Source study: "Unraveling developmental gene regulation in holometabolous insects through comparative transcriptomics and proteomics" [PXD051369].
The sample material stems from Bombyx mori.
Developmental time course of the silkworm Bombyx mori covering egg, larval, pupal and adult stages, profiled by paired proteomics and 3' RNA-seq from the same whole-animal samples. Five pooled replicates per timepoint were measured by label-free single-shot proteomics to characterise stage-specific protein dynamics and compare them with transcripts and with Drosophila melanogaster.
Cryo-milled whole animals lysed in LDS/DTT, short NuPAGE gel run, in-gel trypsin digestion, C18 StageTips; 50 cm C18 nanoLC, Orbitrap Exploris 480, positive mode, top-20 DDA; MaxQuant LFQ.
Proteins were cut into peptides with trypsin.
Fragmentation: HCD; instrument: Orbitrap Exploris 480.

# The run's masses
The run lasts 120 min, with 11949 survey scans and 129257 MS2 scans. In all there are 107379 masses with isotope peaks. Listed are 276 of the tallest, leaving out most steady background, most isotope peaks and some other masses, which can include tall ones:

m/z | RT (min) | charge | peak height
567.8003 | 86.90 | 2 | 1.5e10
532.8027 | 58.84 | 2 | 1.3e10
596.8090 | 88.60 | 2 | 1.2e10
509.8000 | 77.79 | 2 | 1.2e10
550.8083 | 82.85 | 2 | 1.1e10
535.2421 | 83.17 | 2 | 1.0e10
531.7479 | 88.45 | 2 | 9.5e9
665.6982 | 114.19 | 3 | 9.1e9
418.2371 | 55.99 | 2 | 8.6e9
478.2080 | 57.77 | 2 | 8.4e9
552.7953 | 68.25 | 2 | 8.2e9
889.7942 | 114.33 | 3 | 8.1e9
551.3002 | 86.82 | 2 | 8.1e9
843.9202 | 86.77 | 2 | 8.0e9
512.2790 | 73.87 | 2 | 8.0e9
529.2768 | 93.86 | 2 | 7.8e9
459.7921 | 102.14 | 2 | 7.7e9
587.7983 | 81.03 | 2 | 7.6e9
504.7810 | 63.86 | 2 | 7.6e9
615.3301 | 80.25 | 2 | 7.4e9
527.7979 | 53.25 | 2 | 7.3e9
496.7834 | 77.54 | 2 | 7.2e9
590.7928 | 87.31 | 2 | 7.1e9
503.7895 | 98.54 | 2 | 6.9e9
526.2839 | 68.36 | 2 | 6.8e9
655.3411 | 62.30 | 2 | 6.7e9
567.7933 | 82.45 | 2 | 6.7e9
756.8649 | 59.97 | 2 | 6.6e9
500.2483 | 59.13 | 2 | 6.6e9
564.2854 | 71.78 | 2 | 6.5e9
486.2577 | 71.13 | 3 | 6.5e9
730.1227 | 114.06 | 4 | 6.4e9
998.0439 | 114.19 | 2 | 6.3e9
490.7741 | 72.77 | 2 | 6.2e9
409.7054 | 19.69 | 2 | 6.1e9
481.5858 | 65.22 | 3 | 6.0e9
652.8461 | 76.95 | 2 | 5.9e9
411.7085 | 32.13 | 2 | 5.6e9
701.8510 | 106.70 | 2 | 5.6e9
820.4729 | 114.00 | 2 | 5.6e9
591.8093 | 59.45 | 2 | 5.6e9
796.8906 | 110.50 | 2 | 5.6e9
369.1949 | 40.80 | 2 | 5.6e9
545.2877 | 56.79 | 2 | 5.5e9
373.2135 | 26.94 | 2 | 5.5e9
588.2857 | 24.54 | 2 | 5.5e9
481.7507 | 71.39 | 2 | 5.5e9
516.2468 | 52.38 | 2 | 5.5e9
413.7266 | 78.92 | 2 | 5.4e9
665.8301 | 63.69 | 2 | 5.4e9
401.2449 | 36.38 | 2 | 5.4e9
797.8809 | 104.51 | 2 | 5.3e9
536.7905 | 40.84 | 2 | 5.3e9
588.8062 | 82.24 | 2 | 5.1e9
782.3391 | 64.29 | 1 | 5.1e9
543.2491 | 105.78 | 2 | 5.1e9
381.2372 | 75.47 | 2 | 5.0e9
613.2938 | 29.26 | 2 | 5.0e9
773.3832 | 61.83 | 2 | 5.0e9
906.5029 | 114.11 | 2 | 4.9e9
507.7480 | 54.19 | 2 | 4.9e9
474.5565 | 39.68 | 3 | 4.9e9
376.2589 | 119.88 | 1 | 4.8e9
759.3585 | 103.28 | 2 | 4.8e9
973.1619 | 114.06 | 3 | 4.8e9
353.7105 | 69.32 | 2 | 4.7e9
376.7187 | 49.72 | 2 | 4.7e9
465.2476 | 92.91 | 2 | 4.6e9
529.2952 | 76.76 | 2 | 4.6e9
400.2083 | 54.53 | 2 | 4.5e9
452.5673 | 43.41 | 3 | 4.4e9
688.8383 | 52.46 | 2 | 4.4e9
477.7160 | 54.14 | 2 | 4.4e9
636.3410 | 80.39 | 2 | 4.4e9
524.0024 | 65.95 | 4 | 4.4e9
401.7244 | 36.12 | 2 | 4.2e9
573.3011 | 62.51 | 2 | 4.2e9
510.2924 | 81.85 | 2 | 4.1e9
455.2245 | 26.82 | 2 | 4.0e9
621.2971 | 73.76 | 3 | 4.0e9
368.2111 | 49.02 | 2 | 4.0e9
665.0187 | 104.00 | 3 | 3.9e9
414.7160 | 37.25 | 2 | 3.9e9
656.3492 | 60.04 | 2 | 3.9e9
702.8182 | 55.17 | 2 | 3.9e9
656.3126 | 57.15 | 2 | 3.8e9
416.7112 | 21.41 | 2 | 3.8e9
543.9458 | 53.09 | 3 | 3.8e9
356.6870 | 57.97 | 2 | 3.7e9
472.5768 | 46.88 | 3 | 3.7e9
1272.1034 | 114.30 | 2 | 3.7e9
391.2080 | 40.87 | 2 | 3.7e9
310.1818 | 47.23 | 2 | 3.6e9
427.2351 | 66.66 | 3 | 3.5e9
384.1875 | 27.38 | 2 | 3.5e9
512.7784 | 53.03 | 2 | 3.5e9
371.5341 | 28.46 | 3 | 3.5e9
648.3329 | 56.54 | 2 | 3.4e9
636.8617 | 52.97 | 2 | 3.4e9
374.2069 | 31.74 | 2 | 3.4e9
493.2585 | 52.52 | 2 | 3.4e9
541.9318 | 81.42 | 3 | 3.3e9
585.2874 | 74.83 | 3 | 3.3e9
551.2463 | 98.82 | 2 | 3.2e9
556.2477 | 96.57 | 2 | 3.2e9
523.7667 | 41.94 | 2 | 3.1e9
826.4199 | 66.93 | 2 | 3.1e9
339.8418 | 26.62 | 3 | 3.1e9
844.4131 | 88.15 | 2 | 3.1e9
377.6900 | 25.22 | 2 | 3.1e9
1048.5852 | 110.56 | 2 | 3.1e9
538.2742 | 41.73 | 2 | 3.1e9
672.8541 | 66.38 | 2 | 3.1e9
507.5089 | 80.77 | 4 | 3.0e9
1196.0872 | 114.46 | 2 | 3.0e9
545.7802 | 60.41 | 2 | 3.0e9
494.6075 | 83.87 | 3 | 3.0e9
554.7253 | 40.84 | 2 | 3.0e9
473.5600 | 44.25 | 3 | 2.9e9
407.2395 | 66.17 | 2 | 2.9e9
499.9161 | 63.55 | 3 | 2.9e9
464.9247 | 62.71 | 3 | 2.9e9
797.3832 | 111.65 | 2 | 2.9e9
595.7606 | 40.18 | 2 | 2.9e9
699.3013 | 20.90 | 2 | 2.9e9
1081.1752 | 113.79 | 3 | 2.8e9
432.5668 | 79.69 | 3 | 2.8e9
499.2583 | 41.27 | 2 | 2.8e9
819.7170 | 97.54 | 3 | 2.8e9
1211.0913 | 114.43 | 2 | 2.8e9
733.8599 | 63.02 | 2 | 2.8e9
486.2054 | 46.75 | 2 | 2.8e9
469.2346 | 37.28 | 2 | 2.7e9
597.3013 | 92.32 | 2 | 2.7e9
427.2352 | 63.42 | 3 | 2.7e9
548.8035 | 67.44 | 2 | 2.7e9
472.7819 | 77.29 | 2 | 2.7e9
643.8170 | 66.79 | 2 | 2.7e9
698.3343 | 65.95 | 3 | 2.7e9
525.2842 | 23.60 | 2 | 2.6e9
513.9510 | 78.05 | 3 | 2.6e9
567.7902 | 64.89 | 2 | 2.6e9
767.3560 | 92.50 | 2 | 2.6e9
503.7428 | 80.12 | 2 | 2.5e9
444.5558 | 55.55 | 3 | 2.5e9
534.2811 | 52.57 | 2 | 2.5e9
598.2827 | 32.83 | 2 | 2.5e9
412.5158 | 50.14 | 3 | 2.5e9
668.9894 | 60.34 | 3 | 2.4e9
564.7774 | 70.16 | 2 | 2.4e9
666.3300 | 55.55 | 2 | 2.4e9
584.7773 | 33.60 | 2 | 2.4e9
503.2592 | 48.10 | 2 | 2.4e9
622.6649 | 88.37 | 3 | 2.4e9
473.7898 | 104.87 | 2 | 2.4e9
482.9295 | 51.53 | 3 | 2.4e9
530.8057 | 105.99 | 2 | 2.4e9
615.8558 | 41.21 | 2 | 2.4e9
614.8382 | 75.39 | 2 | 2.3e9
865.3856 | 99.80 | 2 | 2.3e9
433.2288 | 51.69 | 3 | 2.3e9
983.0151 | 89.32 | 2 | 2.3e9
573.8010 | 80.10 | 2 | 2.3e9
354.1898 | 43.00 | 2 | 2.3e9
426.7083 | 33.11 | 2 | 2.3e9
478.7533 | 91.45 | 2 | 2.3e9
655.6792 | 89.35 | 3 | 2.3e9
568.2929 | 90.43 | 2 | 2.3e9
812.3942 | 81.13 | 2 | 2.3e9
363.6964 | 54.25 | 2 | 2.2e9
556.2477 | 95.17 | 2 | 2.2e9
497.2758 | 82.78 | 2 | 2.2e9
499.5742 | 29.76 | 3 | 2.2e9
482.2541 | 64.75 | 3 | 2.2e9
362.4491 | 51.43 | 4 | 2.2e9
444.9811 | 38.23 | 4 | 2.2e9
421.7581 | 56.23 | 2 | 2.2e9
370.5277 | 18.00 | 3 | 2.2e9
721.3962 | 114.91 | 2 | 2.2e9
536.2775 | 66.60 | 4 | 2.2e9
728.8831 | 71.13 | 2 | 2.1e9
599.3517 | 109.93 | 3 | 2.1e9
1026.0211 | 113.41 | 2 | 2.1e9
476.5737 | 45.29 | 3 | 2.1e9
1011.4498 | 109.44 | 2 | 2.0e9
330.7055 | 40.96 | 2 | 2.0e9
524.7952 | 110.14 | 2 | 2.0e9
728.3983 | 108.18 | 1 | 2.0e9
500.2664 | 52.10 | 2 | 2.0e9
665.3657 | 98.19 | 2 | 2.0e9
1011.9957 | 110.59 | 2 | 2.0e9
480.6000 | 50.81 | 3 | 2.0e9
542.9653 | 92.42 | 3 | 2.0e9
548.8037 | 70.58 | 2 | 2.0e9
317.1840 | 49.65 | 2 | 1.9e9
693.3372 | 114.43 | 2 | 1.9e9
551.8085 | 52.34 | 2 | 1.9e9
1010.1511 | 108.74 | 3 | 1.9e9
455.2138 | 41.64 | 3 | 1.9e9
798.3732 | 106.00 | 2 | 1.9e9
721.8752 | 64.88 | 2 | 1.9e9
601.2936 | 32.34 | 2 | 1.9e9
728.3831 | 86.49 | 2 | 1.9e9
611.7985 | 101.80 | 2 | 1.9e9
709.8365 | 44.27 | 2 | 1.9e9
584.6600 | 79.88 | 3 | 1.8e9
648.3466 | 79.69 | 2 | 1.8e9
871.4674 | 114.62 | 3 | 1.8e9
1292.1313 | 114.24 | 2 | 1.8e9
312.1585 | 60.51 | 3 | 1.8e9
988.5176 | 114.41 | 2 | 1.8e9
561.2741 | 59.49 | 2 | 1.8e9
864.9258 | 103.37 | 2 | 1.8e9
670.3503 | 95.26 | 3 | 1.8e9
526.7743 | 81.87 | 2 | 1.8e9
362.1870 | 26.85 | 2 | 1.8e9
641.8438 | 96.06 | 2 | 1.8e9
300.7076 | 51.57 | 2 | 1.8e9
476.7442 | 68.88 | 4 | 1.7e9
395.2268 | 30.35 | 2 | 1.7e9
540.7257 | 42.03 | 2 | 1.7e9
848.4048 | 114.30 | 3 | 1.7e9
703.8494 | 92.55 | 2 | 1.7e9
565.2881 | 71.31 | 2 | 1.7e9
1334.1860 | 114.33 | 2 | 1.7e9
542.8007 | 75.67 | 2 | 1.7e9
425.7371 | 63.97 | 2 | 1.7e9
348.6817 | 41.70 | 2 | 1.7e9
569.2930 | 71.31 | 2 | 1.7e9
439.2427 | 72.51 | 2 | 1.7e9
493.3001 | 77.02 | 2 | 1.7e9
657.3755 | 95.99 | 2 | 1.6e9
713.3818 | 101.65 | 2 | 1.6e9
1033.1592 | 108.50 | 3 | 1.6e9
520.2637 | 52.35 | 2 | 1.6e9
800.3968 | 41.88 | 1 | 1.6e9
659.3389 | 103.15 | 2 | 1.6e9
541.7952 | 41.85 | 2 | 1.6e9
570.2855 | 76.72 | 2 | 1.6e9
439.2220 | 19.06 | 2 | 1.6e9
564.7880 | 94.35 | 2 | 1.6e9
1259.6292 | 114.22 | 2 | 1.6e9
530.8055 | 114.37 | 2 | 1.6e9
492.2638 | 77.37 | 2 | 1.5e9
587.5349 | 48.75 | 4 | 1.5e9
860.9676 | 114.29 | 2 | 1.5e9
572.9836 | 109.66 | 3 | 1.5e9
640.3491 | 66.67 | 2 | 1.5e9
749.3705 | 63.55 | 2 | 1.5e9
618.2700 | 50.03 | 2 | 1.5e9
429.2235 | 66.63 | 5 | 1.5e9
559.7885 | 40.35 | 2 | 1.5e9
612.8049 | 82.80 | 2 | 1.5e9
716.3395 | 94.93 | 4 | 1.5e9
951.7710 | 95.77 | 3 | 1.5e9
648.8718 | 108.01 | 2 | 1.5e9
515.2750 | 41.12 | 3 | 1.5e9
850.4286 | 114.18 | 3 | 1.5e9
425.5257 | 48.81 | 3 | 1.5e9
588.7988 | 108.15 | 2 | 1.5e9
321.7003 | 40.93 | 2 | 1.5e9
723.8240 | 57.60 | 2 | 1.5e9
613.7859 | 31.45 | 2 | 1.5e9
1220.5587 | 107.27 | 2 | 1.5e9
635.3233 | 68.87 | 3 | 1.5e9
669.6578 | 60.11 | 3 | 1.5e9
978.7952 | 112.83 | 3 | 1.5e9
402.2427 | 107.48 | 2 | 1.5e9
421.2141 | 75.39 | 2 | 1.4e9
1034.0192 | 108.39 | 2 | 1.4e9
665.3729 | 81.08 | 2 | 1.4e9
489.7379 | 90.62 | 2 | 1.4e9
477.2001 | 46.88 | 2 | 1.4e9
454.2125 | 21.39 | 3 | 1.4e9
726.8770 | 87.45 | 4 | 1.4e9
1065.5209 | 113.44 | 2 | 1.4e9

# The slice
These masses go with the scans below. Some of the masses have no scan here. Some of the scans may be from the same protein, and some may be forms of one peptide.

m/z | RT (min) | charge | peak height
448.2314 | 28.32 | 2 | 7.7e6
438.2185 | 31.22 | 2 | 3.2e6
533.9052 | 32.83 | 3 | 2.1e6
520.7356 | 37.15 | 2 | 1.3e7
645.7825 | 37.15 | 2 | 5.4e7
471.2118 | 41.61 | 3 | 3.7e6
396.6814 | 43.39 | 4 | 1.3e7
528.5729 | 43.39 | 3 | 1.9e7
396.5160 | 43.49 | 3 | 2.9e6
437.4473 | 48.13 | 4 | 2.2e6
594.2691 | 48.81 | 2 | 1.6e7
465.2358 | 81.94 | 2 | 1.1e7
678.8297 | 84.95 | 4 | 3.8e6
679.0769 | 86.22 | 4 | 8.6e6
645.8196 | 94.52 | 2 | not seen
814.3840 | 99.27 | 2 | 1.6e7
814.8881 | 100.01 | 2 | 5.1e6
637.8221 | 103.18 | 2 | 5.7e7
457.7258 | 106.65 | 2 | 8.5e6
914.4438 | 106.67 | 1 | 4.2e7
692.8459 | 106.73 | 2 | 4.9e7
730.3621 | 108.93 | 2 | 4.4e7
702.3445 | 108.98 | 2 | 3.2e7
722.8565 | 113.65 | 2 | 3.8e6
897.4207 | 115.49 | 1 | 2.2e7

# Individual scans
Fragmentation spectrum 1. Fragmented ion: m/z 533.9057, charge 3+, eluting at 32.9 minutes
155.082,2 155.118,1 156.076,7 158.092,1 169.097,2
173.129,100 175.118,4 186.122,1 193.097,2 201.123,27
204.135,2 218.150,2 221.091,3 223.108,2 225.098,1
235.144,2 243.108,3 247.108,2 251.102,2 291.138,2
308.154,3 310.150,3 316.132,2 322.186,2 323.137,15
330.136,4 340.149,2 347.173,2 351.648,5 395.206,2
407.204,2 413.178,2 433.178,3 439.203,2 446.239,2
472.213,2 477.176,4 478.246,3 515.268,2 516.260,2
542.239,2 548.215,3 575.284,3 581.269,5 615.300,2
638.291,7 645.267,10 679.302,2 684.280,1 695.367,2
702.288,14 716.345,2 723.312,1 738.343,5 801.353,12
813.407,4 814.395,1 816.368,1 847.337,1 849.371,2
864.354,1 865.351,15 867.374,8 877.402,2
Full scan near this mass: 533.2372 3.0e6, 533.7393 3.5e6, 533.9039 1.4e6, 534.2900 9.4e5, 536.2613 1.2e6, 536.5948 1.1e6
Fragment ions: 175.118 is y1; 813.407 is y7-CH4SO; 310.150 is b3; 308.154 is y5-CH4SO++; 615.300 is y5-CH4SO; 542.239 is y4; 877.402 is y7; 439.203 is y7++; 155.082 is b2-H2O; 407.204 is y7-CH4SO++; 340.149 is y5++; 395.206 is y3; 679.302 is y5; 716.345 is y6-CH4SO; 723.312 is b6; 158.092 is y1-NH3
Suggested sequence: TAHSYYPTHM[Oxidation]YGR, favoured, 70%
From: Vitellogenin (VG, Q27309), if the peptide is right

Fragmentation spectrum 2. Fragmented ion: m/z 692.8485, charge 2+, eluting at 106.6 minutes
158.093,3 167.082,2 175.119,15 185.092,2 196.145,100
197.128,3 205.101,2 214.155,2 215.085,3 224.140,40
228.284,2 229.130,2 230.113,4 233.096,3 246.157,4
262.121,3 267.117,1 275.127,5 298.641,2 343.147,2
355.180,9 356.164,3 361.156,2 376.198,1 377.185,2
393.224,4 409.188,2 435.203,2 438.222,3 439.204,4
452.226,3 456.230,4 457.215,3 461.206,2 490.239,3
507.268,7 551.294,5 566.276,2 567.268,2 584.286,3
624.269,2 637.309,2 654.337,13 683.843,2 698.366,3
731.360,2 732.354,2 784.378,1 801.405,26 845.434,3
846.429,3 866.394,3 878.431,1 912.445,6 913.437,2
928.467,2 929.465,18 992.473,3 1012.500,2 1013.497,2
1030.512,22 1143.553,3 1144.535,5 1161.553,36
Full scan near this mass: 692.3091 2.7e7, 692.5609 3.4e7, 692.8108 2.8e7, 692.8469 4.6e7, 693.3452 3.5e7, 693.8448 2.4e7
Fragment ions: nothing assigned
Suggested sequence: not identified

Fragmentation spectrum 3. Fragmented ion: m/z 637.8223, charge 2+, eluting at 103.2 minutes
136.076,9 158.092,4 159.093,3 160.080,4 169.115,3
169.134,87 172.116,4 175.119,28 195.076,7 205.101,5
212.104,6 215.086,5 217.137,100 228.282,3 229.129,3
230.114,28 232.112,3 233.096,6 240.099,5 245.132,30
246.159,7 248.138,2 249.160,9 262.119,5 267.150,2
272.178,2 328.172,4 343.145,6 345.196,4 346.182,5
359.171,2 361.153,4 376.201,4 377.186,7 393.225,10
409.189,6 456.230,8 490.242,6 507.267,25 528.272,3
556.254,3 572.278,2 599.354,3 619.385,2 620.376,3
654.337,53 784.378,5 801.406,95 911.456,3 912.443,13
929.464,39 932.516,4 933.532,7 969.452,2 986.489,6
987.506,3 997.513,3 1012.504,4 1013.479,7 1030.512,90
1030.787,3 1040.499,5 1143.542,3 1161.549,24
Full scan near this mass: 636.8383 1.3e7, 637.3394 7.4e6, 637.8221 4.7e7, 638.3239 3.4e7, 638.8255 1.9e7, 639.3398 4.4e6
Fragment ions: 217.137 is a2; 801.406 is y6; 1030.512 is y8; 654.337 is y5; 929.464 is y7; 245.132 is b2; 230.114 is internal-TQ; 175.119 is y1; 507.267 is y4; 1161.549 is y9; 912.443 is y7-NH3; 393.225 is y3; 456.230 is b4-H2O; 246.159 is y2; 377.186 is internal-TQF; 1013.479 is y8-NH3; 233.096 is internal-MT; 343.145 is internal-MTQ-H2O; 212.104 is internal-TQ-H2O; 490.242 is y4-NH3; 409.189 is internal-FFN; 262.119 is internal-FN; 346.182 is b3; 205.101 is internal-MT-CO; 784.378 is y6-NH3; 215.086 is internal-MT-H2O; 376.201 is y3-NH3; 361.153 is internal-MTQ; 328.172 is b3-H2O; 158.092 is y1-NH3; 1012.504 is y8-H2O; 1143.542 is y9-H2O; 556.254 is internal-FFNF; 229.129 is y2-NH3; 359.171 is internal-TQF-H2O; 572.278 is y9-H2O++
Suggested sequence: IMTQFFNFAR, secure, 99%
From: Vitellogenin (VG, Q27309)

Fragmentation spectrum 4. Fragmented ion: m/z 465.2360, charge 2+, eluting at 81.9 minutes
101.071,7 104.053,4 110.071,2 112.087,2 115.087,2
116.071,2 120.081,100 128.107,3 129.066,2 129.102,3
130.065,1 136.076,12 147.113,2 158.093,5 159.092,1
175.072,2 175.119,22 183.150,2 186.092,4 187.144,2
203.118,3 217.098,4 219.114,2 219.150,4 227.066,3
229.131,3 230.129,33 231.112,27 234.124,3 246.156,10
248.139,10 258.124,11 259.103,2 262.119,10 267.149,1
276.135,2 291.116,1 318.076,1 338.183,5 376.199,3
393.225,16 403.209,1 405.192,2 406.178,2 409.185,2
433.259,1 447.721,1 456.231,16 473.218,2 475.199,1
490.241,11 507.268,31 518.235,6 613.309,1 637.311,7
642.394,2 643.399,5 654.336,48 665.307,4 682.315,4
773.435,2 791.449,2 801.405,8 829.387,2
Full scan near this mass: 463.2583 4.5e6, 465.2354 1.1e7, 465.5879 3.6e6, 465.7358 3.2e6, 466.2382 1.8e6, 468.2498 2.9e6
Against scan 3, the neutral mass is about 345.17 Da lighter. Shared peaks include scan 3's y1, y2, y3, y4, y5 and y6.
Fragment ions: 120.081 is F immonium; 654.336 is y5; 507.268 is y4; 175.119 is y1; 393.225 is y3; 456.231 is p-H2O++; 490.241 is y4-NH3; 258.124 is b2-H2O; 246.156 is y2; 262.119 is internal-FN; 248.139 is a2; 801.405 is y6; 101.071 is a1; 637.311 is y5-NH3; 158.093 is y1-NH3; 376.199 is y3-NH3; 229.131 is y2-NH3; 234.124 is internal-FN-CO; 409.185 is internal-FFN; 112.087 is R-NH3 immonium; 276.135 is b2; 406.178 is b3-NH3; 219.114 is internal-FA; 405.192 is b3-H2O
Suggested sequence: QFFNFAR, secure, 99%
From: Vitellogenin (VG, Q27309)

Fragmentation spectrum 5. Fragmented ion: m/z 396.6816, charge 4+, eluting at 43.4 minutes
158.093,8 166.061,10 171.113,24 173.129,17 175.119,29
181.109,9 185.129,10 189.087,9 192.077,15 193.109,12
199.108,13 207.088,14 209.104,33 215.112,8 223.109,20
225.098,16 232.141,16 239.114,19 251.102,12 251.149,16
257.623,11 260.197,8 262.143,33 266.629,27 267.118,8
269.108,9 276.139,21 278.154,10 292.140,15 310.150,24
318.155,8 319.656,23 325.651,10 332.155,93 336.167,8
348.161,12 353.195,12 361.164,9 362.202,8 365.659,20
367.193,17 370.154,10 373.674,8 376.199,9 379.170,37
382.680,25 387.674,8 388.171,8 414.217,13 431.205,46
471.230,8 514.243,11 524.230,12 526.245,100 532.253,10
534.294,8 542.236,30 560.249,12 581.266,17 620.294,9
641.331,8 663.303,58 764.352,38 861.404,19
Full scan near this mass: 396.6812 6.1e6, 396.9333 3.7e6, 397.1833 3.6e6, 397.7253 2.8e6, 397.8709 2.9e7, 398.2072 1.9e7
Fragment ions: 526.245 is y4; 332.155 is y5++; 663.303 is y5; 431.205 is y7++; 764.352 is y6; 379.170 is b4-H2O; 209.104 is internal-AH; 542.236 is b5-H2O; 175.119 is y1; 382.680 is y6++; 171.113 is internal-PT-CO; 310.150 is b3; 223.109 is internal-SY-CO; 239.114 is internal-TH; 861.404 is y7; 232.141 is y2; 225.098 is internal-HS; 292.140 is b3-H2O; 207.088 is internal-HS-H2O; 199.108 is internal-PT; 560.249 is b5; 251.102 is internal-SY; 532.253 is a5; 370.154 is internal-THM; 181.109 is internal-AH-CO; 269.108 is internal-HM; 158.093 is y1-NH3; 373.674 is y6-H2O++; 215.112 is y2-NH3; 318.155 is internal-PTH-H2O; 336.167 is internal-PTH
Suggested sequence: TAHSYYPTHMYGR, secure, 99%
From: Vitellogenin (VG, Q27309)

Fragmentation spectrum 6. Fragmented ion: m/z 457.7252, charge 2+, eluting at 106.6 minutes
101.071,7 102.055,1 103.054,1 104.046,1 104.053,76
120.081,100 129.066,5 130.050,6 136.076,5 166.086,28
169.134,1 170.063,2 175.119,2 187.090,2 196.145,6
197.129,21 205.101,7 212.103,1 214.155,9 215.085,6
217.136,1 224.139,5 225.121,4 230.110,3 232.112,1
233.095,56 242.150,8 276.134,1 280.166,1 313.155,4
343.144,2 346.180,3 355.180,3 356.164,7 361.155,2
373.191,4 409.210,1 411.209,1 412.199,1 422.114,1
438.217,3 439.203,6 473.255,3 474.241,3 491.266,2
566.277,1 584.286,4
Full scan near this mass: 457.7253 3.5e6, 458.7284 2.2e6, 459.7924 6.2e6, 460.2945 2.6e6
Fragment ions: 120.081 is F immonium; 104.053 is M immonium; 233.095 is internal-MT; 166.086 is y1; 214.155 is a2; 242.150 is b2; 205.101 is internal-MT-CO; 356.164 is b3-NH3; 101.071 is a1; 215.085 is internal-MT-H2O; 224.139 is b2-H2O; 313.155 is y2; 584.286 is b5-H2O; 373.191 is b3; 225.121 is b2-NH3; 474.241 is b4; 355.180 is b3-H2O; 346.180 is internal-IMT; 343.144 is internal-MTQ-H2O; 361.155 is internal-MTQ; 276.134 is internal-QF
Suggested sequence: QIMTQFF, probable, 95%
From: Vitellogenin (VG, Q27309)

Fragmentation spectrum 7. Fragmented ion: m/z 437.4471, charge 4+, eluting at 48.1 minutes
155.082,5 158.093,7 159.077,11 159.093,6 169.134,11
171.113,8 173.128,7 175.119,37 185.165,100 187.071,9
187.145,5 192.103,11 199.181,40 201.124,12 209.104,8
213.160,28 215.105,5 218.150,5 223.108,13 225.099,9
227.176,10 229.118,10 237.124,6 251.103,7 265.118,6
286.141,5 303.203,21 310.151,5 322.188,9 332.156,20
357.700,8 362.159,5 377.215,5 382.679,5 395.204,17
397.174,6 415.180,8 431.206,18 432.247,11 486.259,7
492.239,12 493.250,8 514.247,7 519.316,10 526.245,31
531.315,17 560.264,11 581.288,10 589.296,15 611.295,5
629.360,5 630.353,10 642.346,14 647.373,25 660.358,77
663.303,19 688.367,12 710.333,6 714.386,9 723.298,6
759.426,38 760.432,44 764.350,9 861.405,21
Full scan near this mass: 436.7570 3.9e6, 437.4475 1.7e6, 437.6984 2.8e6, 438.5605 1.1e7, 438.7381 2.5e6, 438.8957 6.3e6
Relative to scan 5, the neutral mass is about 163.06 Da heavier. Recurring here: scan 5's y1, y4, y5, y5++, y6, y6++, y7 and y7++. Shifted by that mass: scan 5's y2 to 395.204 (y3 here).
Fragment ions: 175.119 is y1; 526.245 is y4; 861.405 is y7; 332.156 is y5++; 663.303 is y5; 431.206 is y7++; 395.204 is y3; 764.350 is y6; 158.093 is y1-NH3; 265.118 is b2; 237.124 is a2; 382.679 is y6++; 362.159 is b6++; 310.151 is internal-TAH
Suggested sequence: YTAHSYYPTHMYGR, secure, 99%
From: Vitellogenin (VG, Q27309)

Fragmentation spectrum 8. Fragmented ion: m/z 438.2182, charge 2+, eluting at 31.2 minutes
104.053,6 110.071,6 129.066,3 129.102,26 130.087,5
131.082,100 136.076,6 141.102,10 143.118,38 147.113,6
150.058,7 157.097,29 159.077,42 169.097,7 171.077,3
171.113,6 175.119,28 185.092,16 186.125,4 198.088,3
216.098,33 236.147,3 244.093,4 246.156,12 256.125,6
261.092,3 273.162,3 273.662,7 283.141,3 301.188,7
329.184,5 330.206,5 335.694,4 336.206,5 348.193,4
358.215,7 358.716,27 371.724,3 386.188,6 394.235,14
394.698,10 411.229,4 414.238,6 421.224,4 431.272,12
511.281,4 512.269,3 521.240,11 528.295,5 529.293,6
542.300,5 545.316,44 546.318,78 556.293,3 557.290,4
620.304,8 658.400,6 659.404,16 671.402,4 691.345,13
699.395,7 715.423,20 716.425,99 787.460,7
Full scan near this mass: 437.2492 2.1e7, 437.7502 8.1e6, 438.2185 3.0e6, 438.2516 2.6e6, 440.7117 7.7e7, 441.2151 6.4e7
Fragment ions: 157.097 is a2; 185.092 is b2; 691.345 is y6; 521.240 is y4; 394.698 is y7++; 620.304 is y5; 150.058 is y1; 386.188 is y7-NH3++; 256.125 is b3; 104.053 is M immonium; 261.092 is y2-NH3
Suggested sequence: SPAVKDQM, favoured, 75%
From: Vitellogenin (VG, Q27309), if the peptide is right

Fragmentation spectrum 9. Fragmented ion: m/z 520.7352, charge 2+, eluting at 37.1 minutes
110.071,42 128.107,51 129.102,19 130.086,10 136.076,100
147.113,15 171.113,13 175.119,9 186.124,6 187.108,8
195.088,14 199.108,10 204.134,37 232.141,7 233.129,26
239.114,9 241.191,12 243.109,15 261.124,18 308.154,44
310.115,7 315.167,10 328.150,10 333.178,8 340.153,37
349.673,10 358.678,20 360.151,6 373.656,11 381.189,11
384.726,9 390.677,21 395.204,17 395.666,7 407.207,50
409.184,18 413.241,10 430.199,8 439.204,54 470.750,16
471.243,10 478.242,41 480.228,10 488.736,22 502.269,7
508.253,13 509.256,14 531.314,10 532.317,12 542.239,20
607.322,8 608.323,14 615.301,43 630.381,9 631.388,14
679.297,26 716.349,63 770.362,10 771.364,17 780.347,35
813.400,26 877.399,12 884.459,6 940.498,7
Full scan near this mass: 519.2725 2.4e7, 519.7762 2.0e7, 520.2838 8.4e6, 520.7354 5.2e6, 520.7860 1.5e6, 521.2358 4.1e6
Fragment ions: 136.076 is Y immonium; 716.349 is y6-CH4SO; 439.204 is y7++; 407.207 is y7-CH4SO++; 308.154 is y5-CH4SO++; 615.301 is y5-CH4SO; 110.071 is H immonium; 478.242 is y4-CH4SO; 340.153 is y5++; 780.347 is y6; 233.129 is a2; 679.297 is y5; 813.400 is y7-CH4SO; 488.736 is p-CH4SO++; 390.677 is y6++; 358.678 is y6-CH4SO++; 542.239 is y4; 261.124 is b2; 395.204 is y3; 877.399 is y7; 175.119 is y1; 430.199 is y7-H2O++; 232.141 is y2
Suggested sequence: YPTHM[Oxidation]YGR, secure, 99%
From: Vitellogenin (VG, Q27309)

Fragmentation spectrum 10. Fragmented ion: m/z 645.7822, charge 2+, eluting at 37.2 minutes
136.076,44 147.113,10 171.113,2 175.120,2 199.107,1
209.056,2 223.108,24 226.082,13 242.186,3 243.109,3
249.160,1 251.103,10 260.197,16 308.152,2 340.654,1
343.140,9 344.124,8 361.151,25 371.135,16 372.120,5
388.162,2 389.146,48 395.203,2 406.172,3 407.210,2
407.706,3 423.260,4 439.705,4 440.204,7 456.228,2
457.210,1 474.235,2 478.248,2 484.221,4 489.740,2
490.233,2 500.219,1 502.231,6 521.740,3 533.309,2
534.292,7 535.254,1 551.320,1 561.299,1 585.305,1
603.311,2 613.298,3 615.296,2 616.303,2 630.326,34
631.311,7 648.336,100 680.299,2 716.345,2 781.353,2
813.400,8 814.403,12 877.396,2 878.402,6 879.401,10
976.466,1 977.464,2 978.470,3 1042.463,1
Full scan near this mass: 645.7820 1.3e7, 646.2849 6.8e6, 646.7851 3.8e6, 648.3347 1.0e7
Fragment ions: nothing assigned
Suggested sequence: no confident match

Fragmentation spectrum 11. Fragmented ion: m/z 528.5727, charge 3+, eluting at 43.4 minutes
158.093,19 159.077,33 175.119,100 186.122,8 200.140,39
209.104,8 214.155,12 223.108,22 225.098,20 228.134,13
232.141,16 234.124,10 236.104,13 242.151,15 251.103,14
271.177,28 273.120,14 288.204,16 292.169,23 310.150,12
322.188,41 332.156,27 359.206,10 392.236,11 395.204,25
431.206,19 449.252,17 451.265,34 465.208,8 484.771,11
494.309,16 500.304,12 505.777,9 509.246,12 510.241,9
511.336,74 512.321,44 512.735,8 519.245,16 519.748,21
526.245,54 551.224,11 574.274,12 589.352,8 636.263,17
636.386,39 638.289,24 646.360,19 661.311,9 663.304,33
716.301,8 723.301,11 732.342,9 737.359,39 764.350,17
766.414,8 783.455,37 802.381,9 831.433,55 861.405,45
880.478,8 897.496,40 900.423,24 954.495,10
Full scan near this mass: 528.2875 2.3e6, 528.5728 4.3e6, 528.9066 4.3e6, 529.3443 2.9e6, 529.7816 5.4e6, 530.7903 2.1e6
Same neutral mass as scan 5, at another charge and at about the same time. Recurring here: scan 5's y1, y2, y4, y5, y5++, y6, y7 and y7++.
Fragment ions: 175.119 is y1; 526.245 is y4; 861.405 is y7; 663.304 is y5; 332.156 is y5++; 395.204 is y3; 431.206 is y7++; 158.093 is y1-NH3; 764.350 is y6; 232.141 is y2; 310.150 is b3; 551.224 is internal-HSYY; 512.735 is y8++
Suggested sequence: TAHSYYPTHMYGR, secure, 99%
From: Vitellogenin (VG, Q27309)

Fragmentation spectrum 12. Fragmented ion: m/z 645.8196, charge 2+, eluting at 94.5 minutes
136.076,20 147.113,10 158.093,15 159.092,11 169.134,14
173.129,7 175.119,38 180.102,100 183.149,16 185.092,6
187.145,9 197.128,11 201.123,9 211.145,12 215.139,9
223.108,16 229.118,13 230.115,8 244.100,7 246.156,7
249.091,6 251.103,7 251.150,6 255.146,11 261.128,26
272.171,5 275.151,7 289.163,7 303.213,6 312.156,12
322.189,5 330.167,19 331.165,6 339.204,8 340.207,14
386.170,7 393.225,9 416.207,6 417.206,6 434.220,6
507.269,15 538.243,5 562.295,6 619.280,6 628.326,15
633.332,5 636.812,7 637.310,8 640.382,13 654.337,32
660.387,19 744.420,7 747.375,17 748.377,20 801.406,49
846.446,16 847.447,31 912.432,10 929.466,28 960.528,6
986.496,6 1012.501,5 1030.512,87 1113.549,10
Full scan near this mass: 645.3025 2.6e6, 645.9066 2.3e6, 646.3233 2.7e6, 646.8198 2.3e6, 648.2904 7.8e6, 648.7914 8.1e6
Against scan 3, the neutral mass is about 15.99 Da heavier. Recurring here: scan 3's y1, y2, y3, y4, y5, y6, y7 and y8. Moved by the same mass: scan 3's b2 to 261.128.
Fragment ions: 1030.512 is y8; 801.406 is y6; 175.119 is y1; 654.337 is y5; 929.466 is y7; 261.128 is b2; 507.269 is y4; 158.093 is y1-NH3; 197.128 is b2-CH4SO; 1113.549 is y9-CH4SO; 912.432 is y7-NH3; 393.225 is y3; 637.310 is p-H2O++ isotope; 636.812 is p-H2O++; 246.156 is y2; 1012.501 is y8-H2O
Suggested sequence: IM[Oxidation]TQFFNFAR, secure, 99%
From: Vitellogenin (VG, Q27309)

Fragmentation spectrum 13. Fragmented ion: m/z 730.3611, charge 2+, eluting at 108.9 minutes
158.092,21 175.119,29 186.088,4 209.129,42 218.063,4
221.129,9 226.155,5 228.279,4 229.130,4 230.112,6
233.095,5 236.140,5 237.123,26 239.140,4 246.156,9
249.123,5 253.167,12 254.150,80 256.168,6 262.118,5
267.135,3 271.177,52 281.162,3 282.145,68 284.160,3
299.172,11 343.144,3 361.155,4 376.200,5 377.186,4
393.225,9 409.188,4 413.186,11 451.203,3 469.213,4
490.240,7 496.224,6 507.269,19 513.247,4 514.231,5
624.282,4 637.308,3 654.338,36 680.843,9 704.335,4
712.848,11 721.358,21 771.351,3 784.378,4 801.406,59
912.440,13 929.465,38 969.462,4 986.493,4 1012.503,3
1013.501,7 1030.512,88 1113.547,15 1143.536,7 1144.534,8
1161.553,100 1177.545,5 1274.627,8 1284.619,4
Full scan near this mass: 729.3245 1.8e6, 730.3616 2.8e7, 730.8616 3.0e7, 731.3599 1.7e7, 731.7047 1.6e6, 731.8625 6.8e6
Relative to scan 3, this peptide measures about 185.08 Da heavier. Recurring here: scan 3's y2, y3, y4, y5, y6, y7, y8 and y9.
Fragment ions: 1161.553 is y9; 1030.512 is y8; 282.145 is b2-NH3; 801.406 is y6; 271.177 is a2; 929.465 is y7; 654.338 is y5; 175.119 is y1; 721.358 is p-H2O++; 158.092 is a1; 507.269 is y4; 912.440 is y7-NH3; 299.172 is b2; 413.186 is b3-NH3; 393.225 is y3; 246.156 is y2; 1144.534 is y9-NH3; 1274.627 is y10; 1143.536 is y9-H2O; 490.240 is y4-NH3; 230.112 is internal-TQ; 262.118 is internal-FN; 514.231 is b4-NH3; 233.095 is internal-MT; 376.200 is y3-NH3; 186.088 is b1; 229.130 is y2-NH3; 513.247 is b4-H2O; 409.188 is internal-FFN; 377.186 is internal-TQF; 361.155 is internal-MTQ; 784.378 is y6-NH3; 1012.503 is y8-H2O; 637.308 is y5-NH3; 343.144 is internal-MTQ-H2O; 281.162 is b2-H2O
Suggested sequence: [Carbamidomethyl]-QIMTQFFNFAR, favoured, 80%
From: Vitellogenin (VG, Q27309), if the peptide is right

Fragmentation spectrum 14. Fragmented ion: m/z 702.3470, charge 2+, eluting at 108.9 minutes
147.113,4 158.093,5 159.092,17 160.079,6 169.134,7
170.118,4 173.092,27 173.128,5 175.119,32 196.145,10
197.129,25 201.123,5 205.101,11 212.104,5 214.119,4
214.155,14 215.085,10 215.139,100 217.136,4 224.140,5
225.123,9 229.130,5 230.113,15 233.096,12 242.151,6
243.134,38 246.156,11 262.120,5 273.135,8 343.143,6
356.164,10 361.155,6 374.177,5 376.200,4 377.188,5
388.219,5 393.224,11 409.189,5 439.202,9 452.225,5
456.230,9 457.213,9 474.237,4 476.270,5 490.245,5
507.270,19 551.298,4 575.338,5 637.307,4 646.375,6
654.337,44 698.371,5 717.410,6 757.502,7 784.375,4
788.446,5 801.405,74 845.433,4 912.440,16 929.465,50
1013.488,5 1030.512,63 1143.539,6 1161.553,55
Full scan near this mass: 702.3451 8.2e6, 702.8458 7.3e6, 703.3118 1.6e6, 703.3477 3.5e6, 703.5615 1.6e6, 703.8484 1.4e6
Fragment ions: 801.405 is y6; 1030.512 is y8; 1161.553 is y9; 929.465 is y7; 654.337 is y5; 175.119 is y1; 507.270 is y4; 912.440 is y7-NH3; 230.113 is internal-TQ; 214.155 is a2; 233.096 is internal-MT; 246.156 is y2; 205.101 is internal-MT-CO; 393.224 is y3; 356.164 is b3-NH3; 215.085 is internal-MT-H2O; 457.213 is b4-NH3; 456.230 is b4-H2O; 225.123 is b2-NH3; 361.155 is internal-MTQ; 242.151 is b2; 343.143 is internal-MTQ-H2O; 1143.539 is y9-H2O; 409.189 is internal-FFN; 490.245 is y4-NH3; 262.120 is internal-FN; 158.093 is y1-NH3; 1013.488 is y8-NH3; 212.104 is internal-TQ-H2O; 229.130 is y2-NH3; 224.140 is b2-H2O; 637.307 is y5-NH3; 474.237 is b4; 784.375 is y6-NH3; 376.200 is y3-NH3
Suggested sequence: QIMTQFFNFAR selected as M+1, favoured, 80% or Q[Deamidated]IMTQFFNFAR, outside chance, 10%
The 1 Da shift has two readings: isotope or deamidation.
From: Vitellogenin (VG, Q27309)

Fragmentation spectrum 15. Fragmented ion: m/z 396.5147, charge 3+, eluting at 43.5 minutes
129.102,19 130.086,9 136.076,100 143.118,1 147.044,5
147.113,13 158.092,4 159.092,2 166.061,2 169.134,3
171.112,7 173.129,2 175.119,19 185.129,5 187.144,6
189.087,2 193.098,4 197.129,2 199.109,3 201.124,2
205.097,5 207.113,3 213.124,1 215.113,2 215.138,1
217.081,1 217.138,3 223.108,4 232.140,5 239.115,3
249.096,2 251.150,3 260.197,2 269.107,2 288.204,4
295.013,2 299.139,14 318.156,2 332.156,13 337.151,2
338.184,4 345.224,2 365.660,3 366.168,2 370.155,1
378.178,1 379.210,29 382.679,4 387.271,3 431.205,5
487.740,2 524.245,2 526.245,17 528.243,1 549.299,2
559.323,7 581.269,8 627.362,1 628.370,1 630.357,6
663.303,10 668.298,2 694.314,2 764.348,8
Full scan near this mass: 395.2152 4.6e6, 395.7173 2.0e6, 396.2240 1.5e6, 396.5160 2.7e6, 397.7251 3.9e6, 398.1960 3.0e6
Compared with scan 11, the neutral mass is about 396.17 Da lighter. Recurring here: scan 11's y1, y2, y4, y5, y5++, y6 and y7++.
Fragment ions: 136.076 is Y immonium; 175.119 is y1; 526.245 is y4; 299.139 is a2; 332.156 is y5++; 663.303 is y5; 764.348 is y6; 171.112 is internal-PT-CO; 232.140 is y2; 431.205 is y7++; 158.092 is y1-NH3; 382.679 is y6++; 239.115 is internal-TH; 199.109 is internal-PT; 269.107 is internal-HM; 215.113 is y2-NH3; 378.178 is y3-NH3; 370.155 is internal-THM
Suggested sequence: YYPTHMYGR, secure, 99%
From: Vitellogenin (VG, Q27309)

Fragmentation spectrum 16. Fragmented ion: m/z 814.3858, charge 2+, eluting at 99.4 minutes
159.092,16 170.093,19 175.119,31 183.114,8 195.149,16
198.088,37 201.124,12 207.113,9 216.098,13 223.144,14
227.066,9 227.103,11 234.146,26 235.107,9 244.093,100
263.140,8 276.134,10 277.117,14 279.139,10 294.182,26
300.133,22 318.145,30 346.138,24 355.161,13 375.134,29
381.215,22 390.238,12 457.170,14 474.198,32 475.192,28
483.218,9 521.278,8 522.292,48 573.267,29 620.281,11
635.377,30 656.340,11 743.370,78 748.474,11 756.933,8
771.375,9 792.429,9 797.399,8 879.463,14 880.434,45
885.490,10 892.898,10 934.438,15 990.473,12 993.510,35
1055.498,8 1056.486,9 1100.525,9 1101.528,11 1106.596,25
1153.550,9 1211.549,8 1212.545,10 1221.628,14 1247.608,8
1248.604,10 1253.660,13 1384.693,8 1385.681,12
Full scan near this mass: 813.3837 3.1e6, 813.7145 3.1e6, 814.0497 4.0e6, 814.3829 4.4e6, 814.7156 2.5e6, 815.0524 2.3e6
Fragment ions: 244.093 is b2; 993.510 is y10; 375.134 is b3; 1106.596 is y11; 879.463 is y9; 216.098 is a2; 1253.660 is y12; 390.238 is y4; 227.066 is b2-NH3; 792.429 is y8; 1384.693 is y13; 521.278 is y5
Suggested sequence: DQMFLNSSALMAATK, probable, 90%
From: Vitellogenin (VG, Q27309)

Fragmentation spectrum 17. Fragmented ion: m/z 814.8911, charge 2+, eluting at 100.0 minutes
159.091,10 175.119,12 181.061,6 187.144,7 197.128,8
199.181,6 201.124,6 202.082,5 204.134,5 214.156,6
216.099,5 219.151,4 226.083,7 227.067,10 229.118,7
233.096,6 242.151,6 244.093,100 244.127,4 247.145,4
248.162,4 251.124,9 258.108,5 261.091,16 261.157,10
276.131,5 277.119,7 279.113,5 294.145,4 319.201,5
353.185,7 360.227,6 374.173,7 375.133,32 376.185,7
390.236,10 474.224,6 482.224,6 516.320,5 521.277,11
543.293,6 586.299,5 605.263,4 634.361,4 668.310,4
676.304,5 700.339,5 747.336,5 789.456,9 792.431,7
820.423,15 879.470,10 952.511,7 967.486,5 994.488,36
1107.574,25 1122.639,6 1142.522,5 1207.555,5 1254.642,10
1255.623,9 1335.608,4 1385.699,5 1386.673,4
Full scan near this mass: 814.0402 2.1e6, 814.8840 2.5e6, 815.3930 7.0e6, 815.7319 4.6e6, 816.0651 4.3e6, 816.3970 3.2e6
Relative to scan 16, this peptide measures about 1.01 Da heavier. Shared peaks include scan 16's b2, b3, y4, y5, y8 and y9.
Fragment ions: 244.093 is b2; 994.488 is y10; 375.133 is b3; 1107.574 is y11; 521.277 is y5; 227.067 is b2-NH3; 879.470 is y9; 390.236 is y4; 1254.642 is y12; 376.185 is internal-FLN[Deamidated]; 229.118 is internal-LN[Deamidated]; 226.083 is b2-H2O; 792.431 is y8; 201.124 is internal-LN[Deamidated]-CO; 319.201 is y3; 216.099 is a2; 634.361 is y6; 248.162 is y2
Suggested sequence: DQMFLN[Deamidated]SSALMAATK, secure, 99%
From: Vitellogenin (VG, Q27309)

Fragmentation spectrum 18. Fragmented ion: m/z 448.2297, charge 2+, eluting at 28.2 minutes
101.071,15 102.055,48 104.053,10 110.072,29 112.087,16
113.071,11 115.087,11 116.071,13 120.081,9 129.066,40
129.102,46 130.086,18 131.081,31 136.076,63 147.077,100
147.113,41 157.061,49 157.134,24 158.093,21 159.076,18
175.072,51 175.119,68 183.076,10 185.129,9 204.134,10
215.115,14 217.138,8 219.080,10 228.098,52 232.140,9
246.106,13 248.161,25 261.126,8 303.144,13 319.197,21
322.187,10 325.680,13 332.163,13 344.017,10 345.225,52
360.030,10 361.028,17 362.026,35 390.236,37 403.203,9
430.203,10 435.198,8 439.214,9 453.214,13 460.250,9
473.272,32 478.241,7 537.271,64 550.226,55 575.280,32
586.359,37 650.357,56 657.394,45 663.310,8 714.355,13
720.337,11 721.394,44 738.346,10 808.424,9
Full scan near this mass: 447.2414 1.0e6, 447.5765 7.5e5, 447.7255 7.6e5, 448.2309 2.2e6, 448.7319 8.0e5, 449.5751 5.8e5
Relative to scan 17, this peptide measures about 733.32 Da lighter. Recurring here: scan 17's y2, y3 and y4.
Fragment ions: 147.077 is a2; 537.271 is y5; 650.357 is y6; 228.098 is b3-H2O; 175.072 is b2; 157.061 is b2-H2O; 129.102 is y1-H2O; 657.394 is y7-CH4SO; 721.394 is y7; 147.113 is y1; 390.236 is y4; 586.359 is y6-CH4SO; 473.272 is y5-CH4SO; 248.161 is y2; 319.197 is y3; 130.086 is y1-NH3; 332.163 is internal-ALM[Oxidation]; 325.680 is y6++; 246.106 is b3; 104.053 is M immonium; 403.203 is internal-ALM[Oxidation]A; 808.424 is y8
Suggested sequence: SSALM[Oxidation]AATK, secure, 99%
From: Vitellogenin (VG, Q27309)

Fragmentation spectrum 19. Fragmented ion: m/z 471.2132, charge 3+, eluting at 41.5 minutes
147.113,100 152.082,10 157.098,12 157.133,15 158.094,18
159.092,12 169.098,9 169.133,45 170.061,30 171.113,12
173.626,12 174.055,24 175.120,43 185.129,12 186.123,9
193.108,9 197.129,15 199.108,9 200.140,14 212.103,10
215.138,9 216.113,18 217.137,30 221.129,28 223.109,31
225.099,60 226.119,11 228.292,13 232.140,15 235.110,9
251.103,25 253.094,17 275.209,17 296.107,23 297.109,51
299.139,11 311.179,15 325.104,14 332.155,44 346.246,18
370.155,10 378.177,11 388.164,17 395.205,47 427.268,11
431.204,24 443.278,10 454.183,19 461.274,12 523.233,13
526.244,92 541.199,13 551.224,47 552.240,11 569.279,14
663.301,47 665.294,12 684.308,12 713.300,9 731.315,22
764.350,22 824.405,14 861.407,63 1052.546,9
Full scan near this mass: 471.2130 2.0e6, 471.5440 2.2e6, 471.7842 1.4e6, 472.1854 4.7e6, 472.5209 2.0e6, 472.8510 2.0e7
Against scan 11, this peptide measures about 172.08 Da lighter. Shared peaks include that scan's y2, y3, y4, y5, y5++, y6, y7 and y7++.
Fragment ions: 526.244 is y4; 861.407 is y7; 225.099 is b2; 395.205 is y3; 551.224 is b4; 663.301 is y5; 332.155 is y5++; 175.120 is y1; 223.109 is internal-SY-CO; 251.103 is internal-SY; 431.204 is y7++; 731.315 is b6-H2O; 764.350 is y6; 158.094 is y1-NH3; 388.164 is b3; 232.140 is y2; 523.233 is a4; 171.113 is internal-PT-CO; 378.177 is y3-NH3; 370.155 is b3-H2O; 199.108 is internal-PT
Suggested sequence: HSYYPTHMYGR, secure, 99%
From: Vitellogenin (VG, Q27309)

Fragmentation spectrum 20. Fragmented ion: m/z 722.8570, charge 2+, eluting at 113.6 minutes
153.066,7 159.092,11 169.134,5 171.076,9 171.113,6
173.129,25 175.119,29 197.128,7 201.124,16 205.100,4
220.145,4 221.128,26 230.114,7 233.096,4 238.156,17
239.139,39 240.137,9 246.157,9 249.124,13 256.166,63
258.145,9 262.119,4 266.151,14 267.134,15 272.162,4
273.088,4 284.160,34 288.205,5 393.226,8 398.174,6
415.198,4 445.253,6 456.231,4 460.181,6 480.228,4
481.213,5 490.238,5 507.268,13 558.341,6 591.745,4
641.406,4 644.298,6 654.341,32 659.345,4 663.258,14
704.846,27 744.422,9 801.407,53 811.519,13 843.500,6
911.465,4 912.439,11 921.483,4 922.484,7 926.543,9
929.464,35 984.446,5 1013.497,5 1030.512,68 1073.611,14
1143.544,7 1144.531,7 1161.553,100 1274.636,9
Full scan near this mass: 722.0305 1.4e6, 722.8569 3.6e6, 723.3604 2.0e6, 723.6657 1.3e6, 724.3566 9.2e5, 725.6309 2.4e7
Against scan 3, the neutral mass is about 170.07 Da heavier. The peaks in common include that scan's y2, y3, y4, y5, y6, y7, y8 and y9. Shifted by that mass: that scan's b2 to 415.198 (b3 here).
Fragment ions: 1161.553 is y9; 1030.512 is y8; 256.166 is a2; 801.407 is y6; 929.464 is y7; 284.160 is b2; 654.341 is y5; 175.119 is y1; 267.134 is b2-NH3; 266.151 is b2-H2O; 507.268 is y4; 912.439 is y7-NH3; 171.076 is b1; 246.157 is y2; 1274.636 is y10; 393.226 is y3; 1143.544 is y9-H2O; 1144.531 is y9-NH3; 230.114 is internal-TQ; 398.174 is b3-NH3; 1013.497 is y8-NH3; 490.238 is y4-NH3; 262.119 is internal-FN; 415.198 is b3; 480.228 is internal-FNFA; 233.096 is internal-MT; 205.100 is internal-MT-CO
Suggested sequence: [Acetyl]-QIMTQFFNFAR, uncertain, 60%
From: Vitellogenin (VG, Q27309), if the peptide is right

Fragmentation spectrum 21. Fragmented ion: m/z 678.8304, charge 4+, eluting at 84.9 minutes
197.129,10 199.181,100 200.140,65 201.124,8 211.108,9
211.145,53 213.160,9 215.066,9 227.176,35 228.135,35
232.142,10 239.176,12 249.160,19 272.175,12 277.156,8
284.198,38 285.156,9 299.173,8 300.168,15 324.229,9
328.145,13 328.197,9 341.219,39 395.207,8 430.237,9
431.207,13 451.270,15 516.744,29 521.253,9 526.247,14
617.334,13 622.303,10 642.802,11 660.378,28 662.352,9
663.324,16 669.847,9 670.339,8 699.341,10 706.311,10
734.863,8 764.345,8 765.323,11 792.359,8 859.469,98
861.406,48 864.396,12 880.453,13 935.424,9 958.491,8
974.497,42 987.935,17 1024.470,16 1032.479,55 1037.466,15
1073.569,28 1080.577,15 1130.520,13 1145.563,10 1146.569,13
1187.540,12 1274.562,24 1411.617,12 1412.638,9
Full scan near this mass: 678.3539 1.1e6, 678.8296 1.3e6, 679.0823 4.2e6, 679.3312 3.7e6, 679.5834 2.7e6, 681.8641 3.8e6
Relative to scan 7, the neutral mass is about 965.53 Da heavier. The peaks in common include that scan's y3, y4, y6, y7 and y7++.
Fragment ions: 199.181 is a2; 861.406 is y7; 341.219 is b3; 227.176 is b2; 1274.562 is y10; 987.935 is y16++; 1024.470 is y8; 1037.466 is y17++; 526.247 is y4; 431.207 is y7++; 1187.540 is y9; 1411.617 is y11; 706.311 is y11++; 232.142 is y2; 285.156 is internal-NLG; 395.207 is y3; 764.345 is y6; 792.359 is y13++; 299.173 is internal-LGQ
Suggested sequence: LINLGQVNNYTAHSYYPTHMYGR, secure, 99%
From: Vitellogenin (VG, Q27309)
Probable co-eluting peptide: LPLPAVEDTMNR, charge 2, m/z 678.36; its peaks: 211.145 is b2; 324.229 is b3; 521.253 is y4; 765.323 is y6; 864.396 is y7; 935.424 is y8; 1032.479 is y9; 1145.563 is y10

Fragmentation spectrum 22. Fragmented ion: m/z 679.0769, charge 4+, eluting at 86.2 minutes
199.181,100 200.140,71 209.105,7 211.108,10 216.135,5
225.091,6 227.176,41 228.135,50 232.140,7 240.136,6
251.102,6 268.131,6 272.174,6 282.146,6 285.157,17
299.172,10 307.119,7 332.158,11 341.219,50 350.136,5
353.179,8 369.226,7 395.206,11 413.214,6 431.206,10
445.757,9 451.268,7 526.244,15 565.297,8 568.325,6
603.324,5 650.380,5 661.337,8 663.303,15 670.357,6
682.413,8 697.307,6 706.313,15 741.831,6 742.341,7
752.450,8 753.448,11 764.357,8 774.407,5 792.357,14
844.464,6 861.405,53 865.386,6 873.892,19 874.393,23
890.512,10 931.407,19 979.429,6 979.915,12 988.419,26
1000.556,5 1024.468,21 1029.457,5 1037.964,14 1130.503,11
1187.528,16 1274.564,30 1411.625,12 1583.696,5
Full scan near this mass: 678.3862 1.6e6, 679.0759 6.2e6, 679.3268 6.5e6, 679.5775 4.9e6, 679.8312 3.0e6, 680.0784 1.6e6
Compared with scan 21, this peptide measures about 0.99 Da heavier. Recurring here: that scan's y7, y7++, y8, y9, y10, y11, y11++ and y13++. Moved by the same mass, divided by the ion's charge: that scan's y16++ to 988.419, y17++ to 1037.964.
Fragment ions: 199.181 is a2; 200.140 is internal-IN-CO; 861.405 is y7; 228.135 is internal-IN; 341.219 is b3; 227.176 is b2; 1274.564 is y10; 988.419 is y16++; 874.393 is y14++ isotope; 1024.468 is y8; 931.407 is y15++; 873.892 is y14++; 285.157 is internal-NLG; 1187.528 is y9; 526.244 is y4; 663.303 is y5; 706.313 is y11++; 792.357 is y13++; 1037.964 is y17++; 1411.625 is y11; 979.915 is y16-NH3++; 332.158 is y5++; 395.206 is y3; 1130.503 is y19++; 431.206 is y7++; 299.172 is internal-LGQ; 764.357 is y6; 232.140 is y2; 209.105 is internal-AH; 979.429 is y16-H2O++; 251.102 is internal-SY; 741.831 is y12++; 865.386 is y14-NH3++; 413.214 is internal-NLGQ; 697.307 is y11-H2O++; 1583.696 is y13; 1029.457 is y17-NH3++
Suggested sequence: LINLGQVNN[Deamidated]YTAHSYYPTHMYGR, probable, 90% or LINLGQVN[Deamidated]NYTAHSYYPTHMYGR, outside chance, 10%
Localization is not certain.
From: Vitellogenin (VG, Q27309)

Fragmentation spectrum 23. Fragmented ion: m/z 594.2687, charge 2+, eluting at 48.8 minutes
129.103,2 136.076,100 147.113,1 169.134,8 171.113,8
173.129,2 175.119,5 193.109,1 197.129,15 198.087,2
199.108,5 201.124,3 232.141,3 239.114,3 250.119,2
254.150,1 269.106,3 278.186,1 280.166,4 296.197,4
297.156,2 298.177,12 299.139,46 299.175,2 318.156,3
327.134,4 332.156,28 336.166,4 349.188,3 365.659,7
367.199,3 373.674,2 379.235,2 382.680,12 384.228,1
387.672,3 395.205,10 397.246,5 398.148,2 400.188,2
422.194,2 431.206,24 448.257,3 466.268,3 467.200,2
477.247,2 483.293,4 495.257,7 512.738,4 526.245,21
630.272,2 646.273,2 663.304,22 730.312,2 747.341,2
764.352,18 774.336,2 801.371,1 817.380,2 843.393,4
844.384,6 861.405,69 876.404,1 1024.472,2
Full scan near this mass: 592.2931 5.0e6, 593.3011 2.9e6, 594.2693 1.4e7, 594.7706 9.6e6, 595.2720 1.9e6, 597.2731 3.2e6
The same neutral mass as scan 15, at another charge, but 5 min later. Shared peaks include that scan's y1, y2, y4, y5, y5++, y6, y6++ and y7++.
Fragment ions: 136.076 is Y immonium; 861.405 is y7; 299.139 is a2; 332.156 is y5++; 431.206 is y7++; 663.304 is y5; 526.245 is y4; 764.352 is y6; 382.680 is y6++; 395.205 is y3; 171.113 is internal-PT-CO; 844.384 is y7-NH3; 175.119 is y1; 199.108 is internal-PT; 512.738 is y8++; 336.166 is internal-PTH; 843.393 is y7-H2O; 327.134 is b2; 239.114 is internal-TH; 232.141 is y2; 318.156 is internal-PTH-H2O; 269.106 is internal-HM; 373.674 is y6-H2O++; 630.272 is internal-PTHMY; 1024.472 is y8; 646.273 is y5-NH3
Suggested sequence: YYPTHMYGR, secure, 99%
From: Vitellogenin (VG, Q27309)

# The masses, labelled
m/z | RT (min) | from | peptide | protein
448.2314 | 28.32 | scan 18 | SSALM[Oxidation]AATK | VG
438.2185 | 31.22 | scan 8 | SPAVKDQM (uncertain) | VG, if the peptide is right
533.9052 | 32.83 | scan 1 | TAHSYYPTHM[Oxidation]YGR (uncertain) | VG, if the peptide is right
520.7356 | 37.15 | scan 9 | YPTHM[Oxidation]YGR | VG
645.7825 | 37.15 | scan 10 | not assigned | -
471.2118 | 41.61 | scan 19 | HSYYPTHMYGR | VG
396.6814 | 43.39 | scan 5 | TAHSYYPTHMYGR | VG
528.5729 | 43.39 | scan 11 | TAHSYYPTHMYGR | VG
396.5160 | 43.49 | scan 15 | YYPTHMYGR | VG
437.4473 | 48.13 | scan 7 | YTAHSYYPTHMYGR | VG
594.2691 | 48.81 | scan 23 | YYPTHMYGR | VG
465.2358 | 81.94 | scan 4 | QFFNFAR | VG
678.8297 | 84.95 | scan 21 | LINLGQVNNYTAHSYYPTHMYGR | VG
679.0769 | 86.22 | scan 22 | LINLGQVNN[Deamidated]YTAHSYYPTHMYGR (site uncertain) | VG
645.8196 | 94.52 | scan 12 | IM[Oxidation]TQFFNFAR | VG
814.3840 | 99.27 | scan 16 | DQMFLNSSALMAATK | VG
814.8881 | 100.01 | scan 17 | DQMFLN[Deamidated]SSALMAATK | VG
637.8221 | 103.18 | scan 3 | IMTQFFNFAR | VG
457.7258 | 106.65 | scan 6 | QIMTQFF | VG
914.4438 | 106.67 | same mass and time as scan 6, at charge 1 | QIMTQFF | VG
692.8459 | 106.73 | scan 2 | not assigned | -
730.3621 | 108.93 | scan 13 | [Carbamidomethyl]-QIMTQFFNFAR (uncertain) | VG, if the peptide is right
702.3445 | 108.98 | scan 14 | QIMTQFFNFAR selected as M+1 (uncertain) | VG
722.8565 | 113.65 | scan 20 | [Acetyl]-QIMTQFFNFAR (uncertain) | VG, if the peptide is right
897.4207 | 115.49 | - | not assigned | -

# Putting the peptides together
- Scans 3, 4, 5, 6, 7, 9, 11, 12, 14, 15, 16, 17, 18, 19, 21, 22 and 23: 12 peptides of Vitellogenin (VG, Q27309). These scans cover residues 548-558 and 564-601 of its 1782 residues. Scans 1, 8, 13 and 20 may belong here too.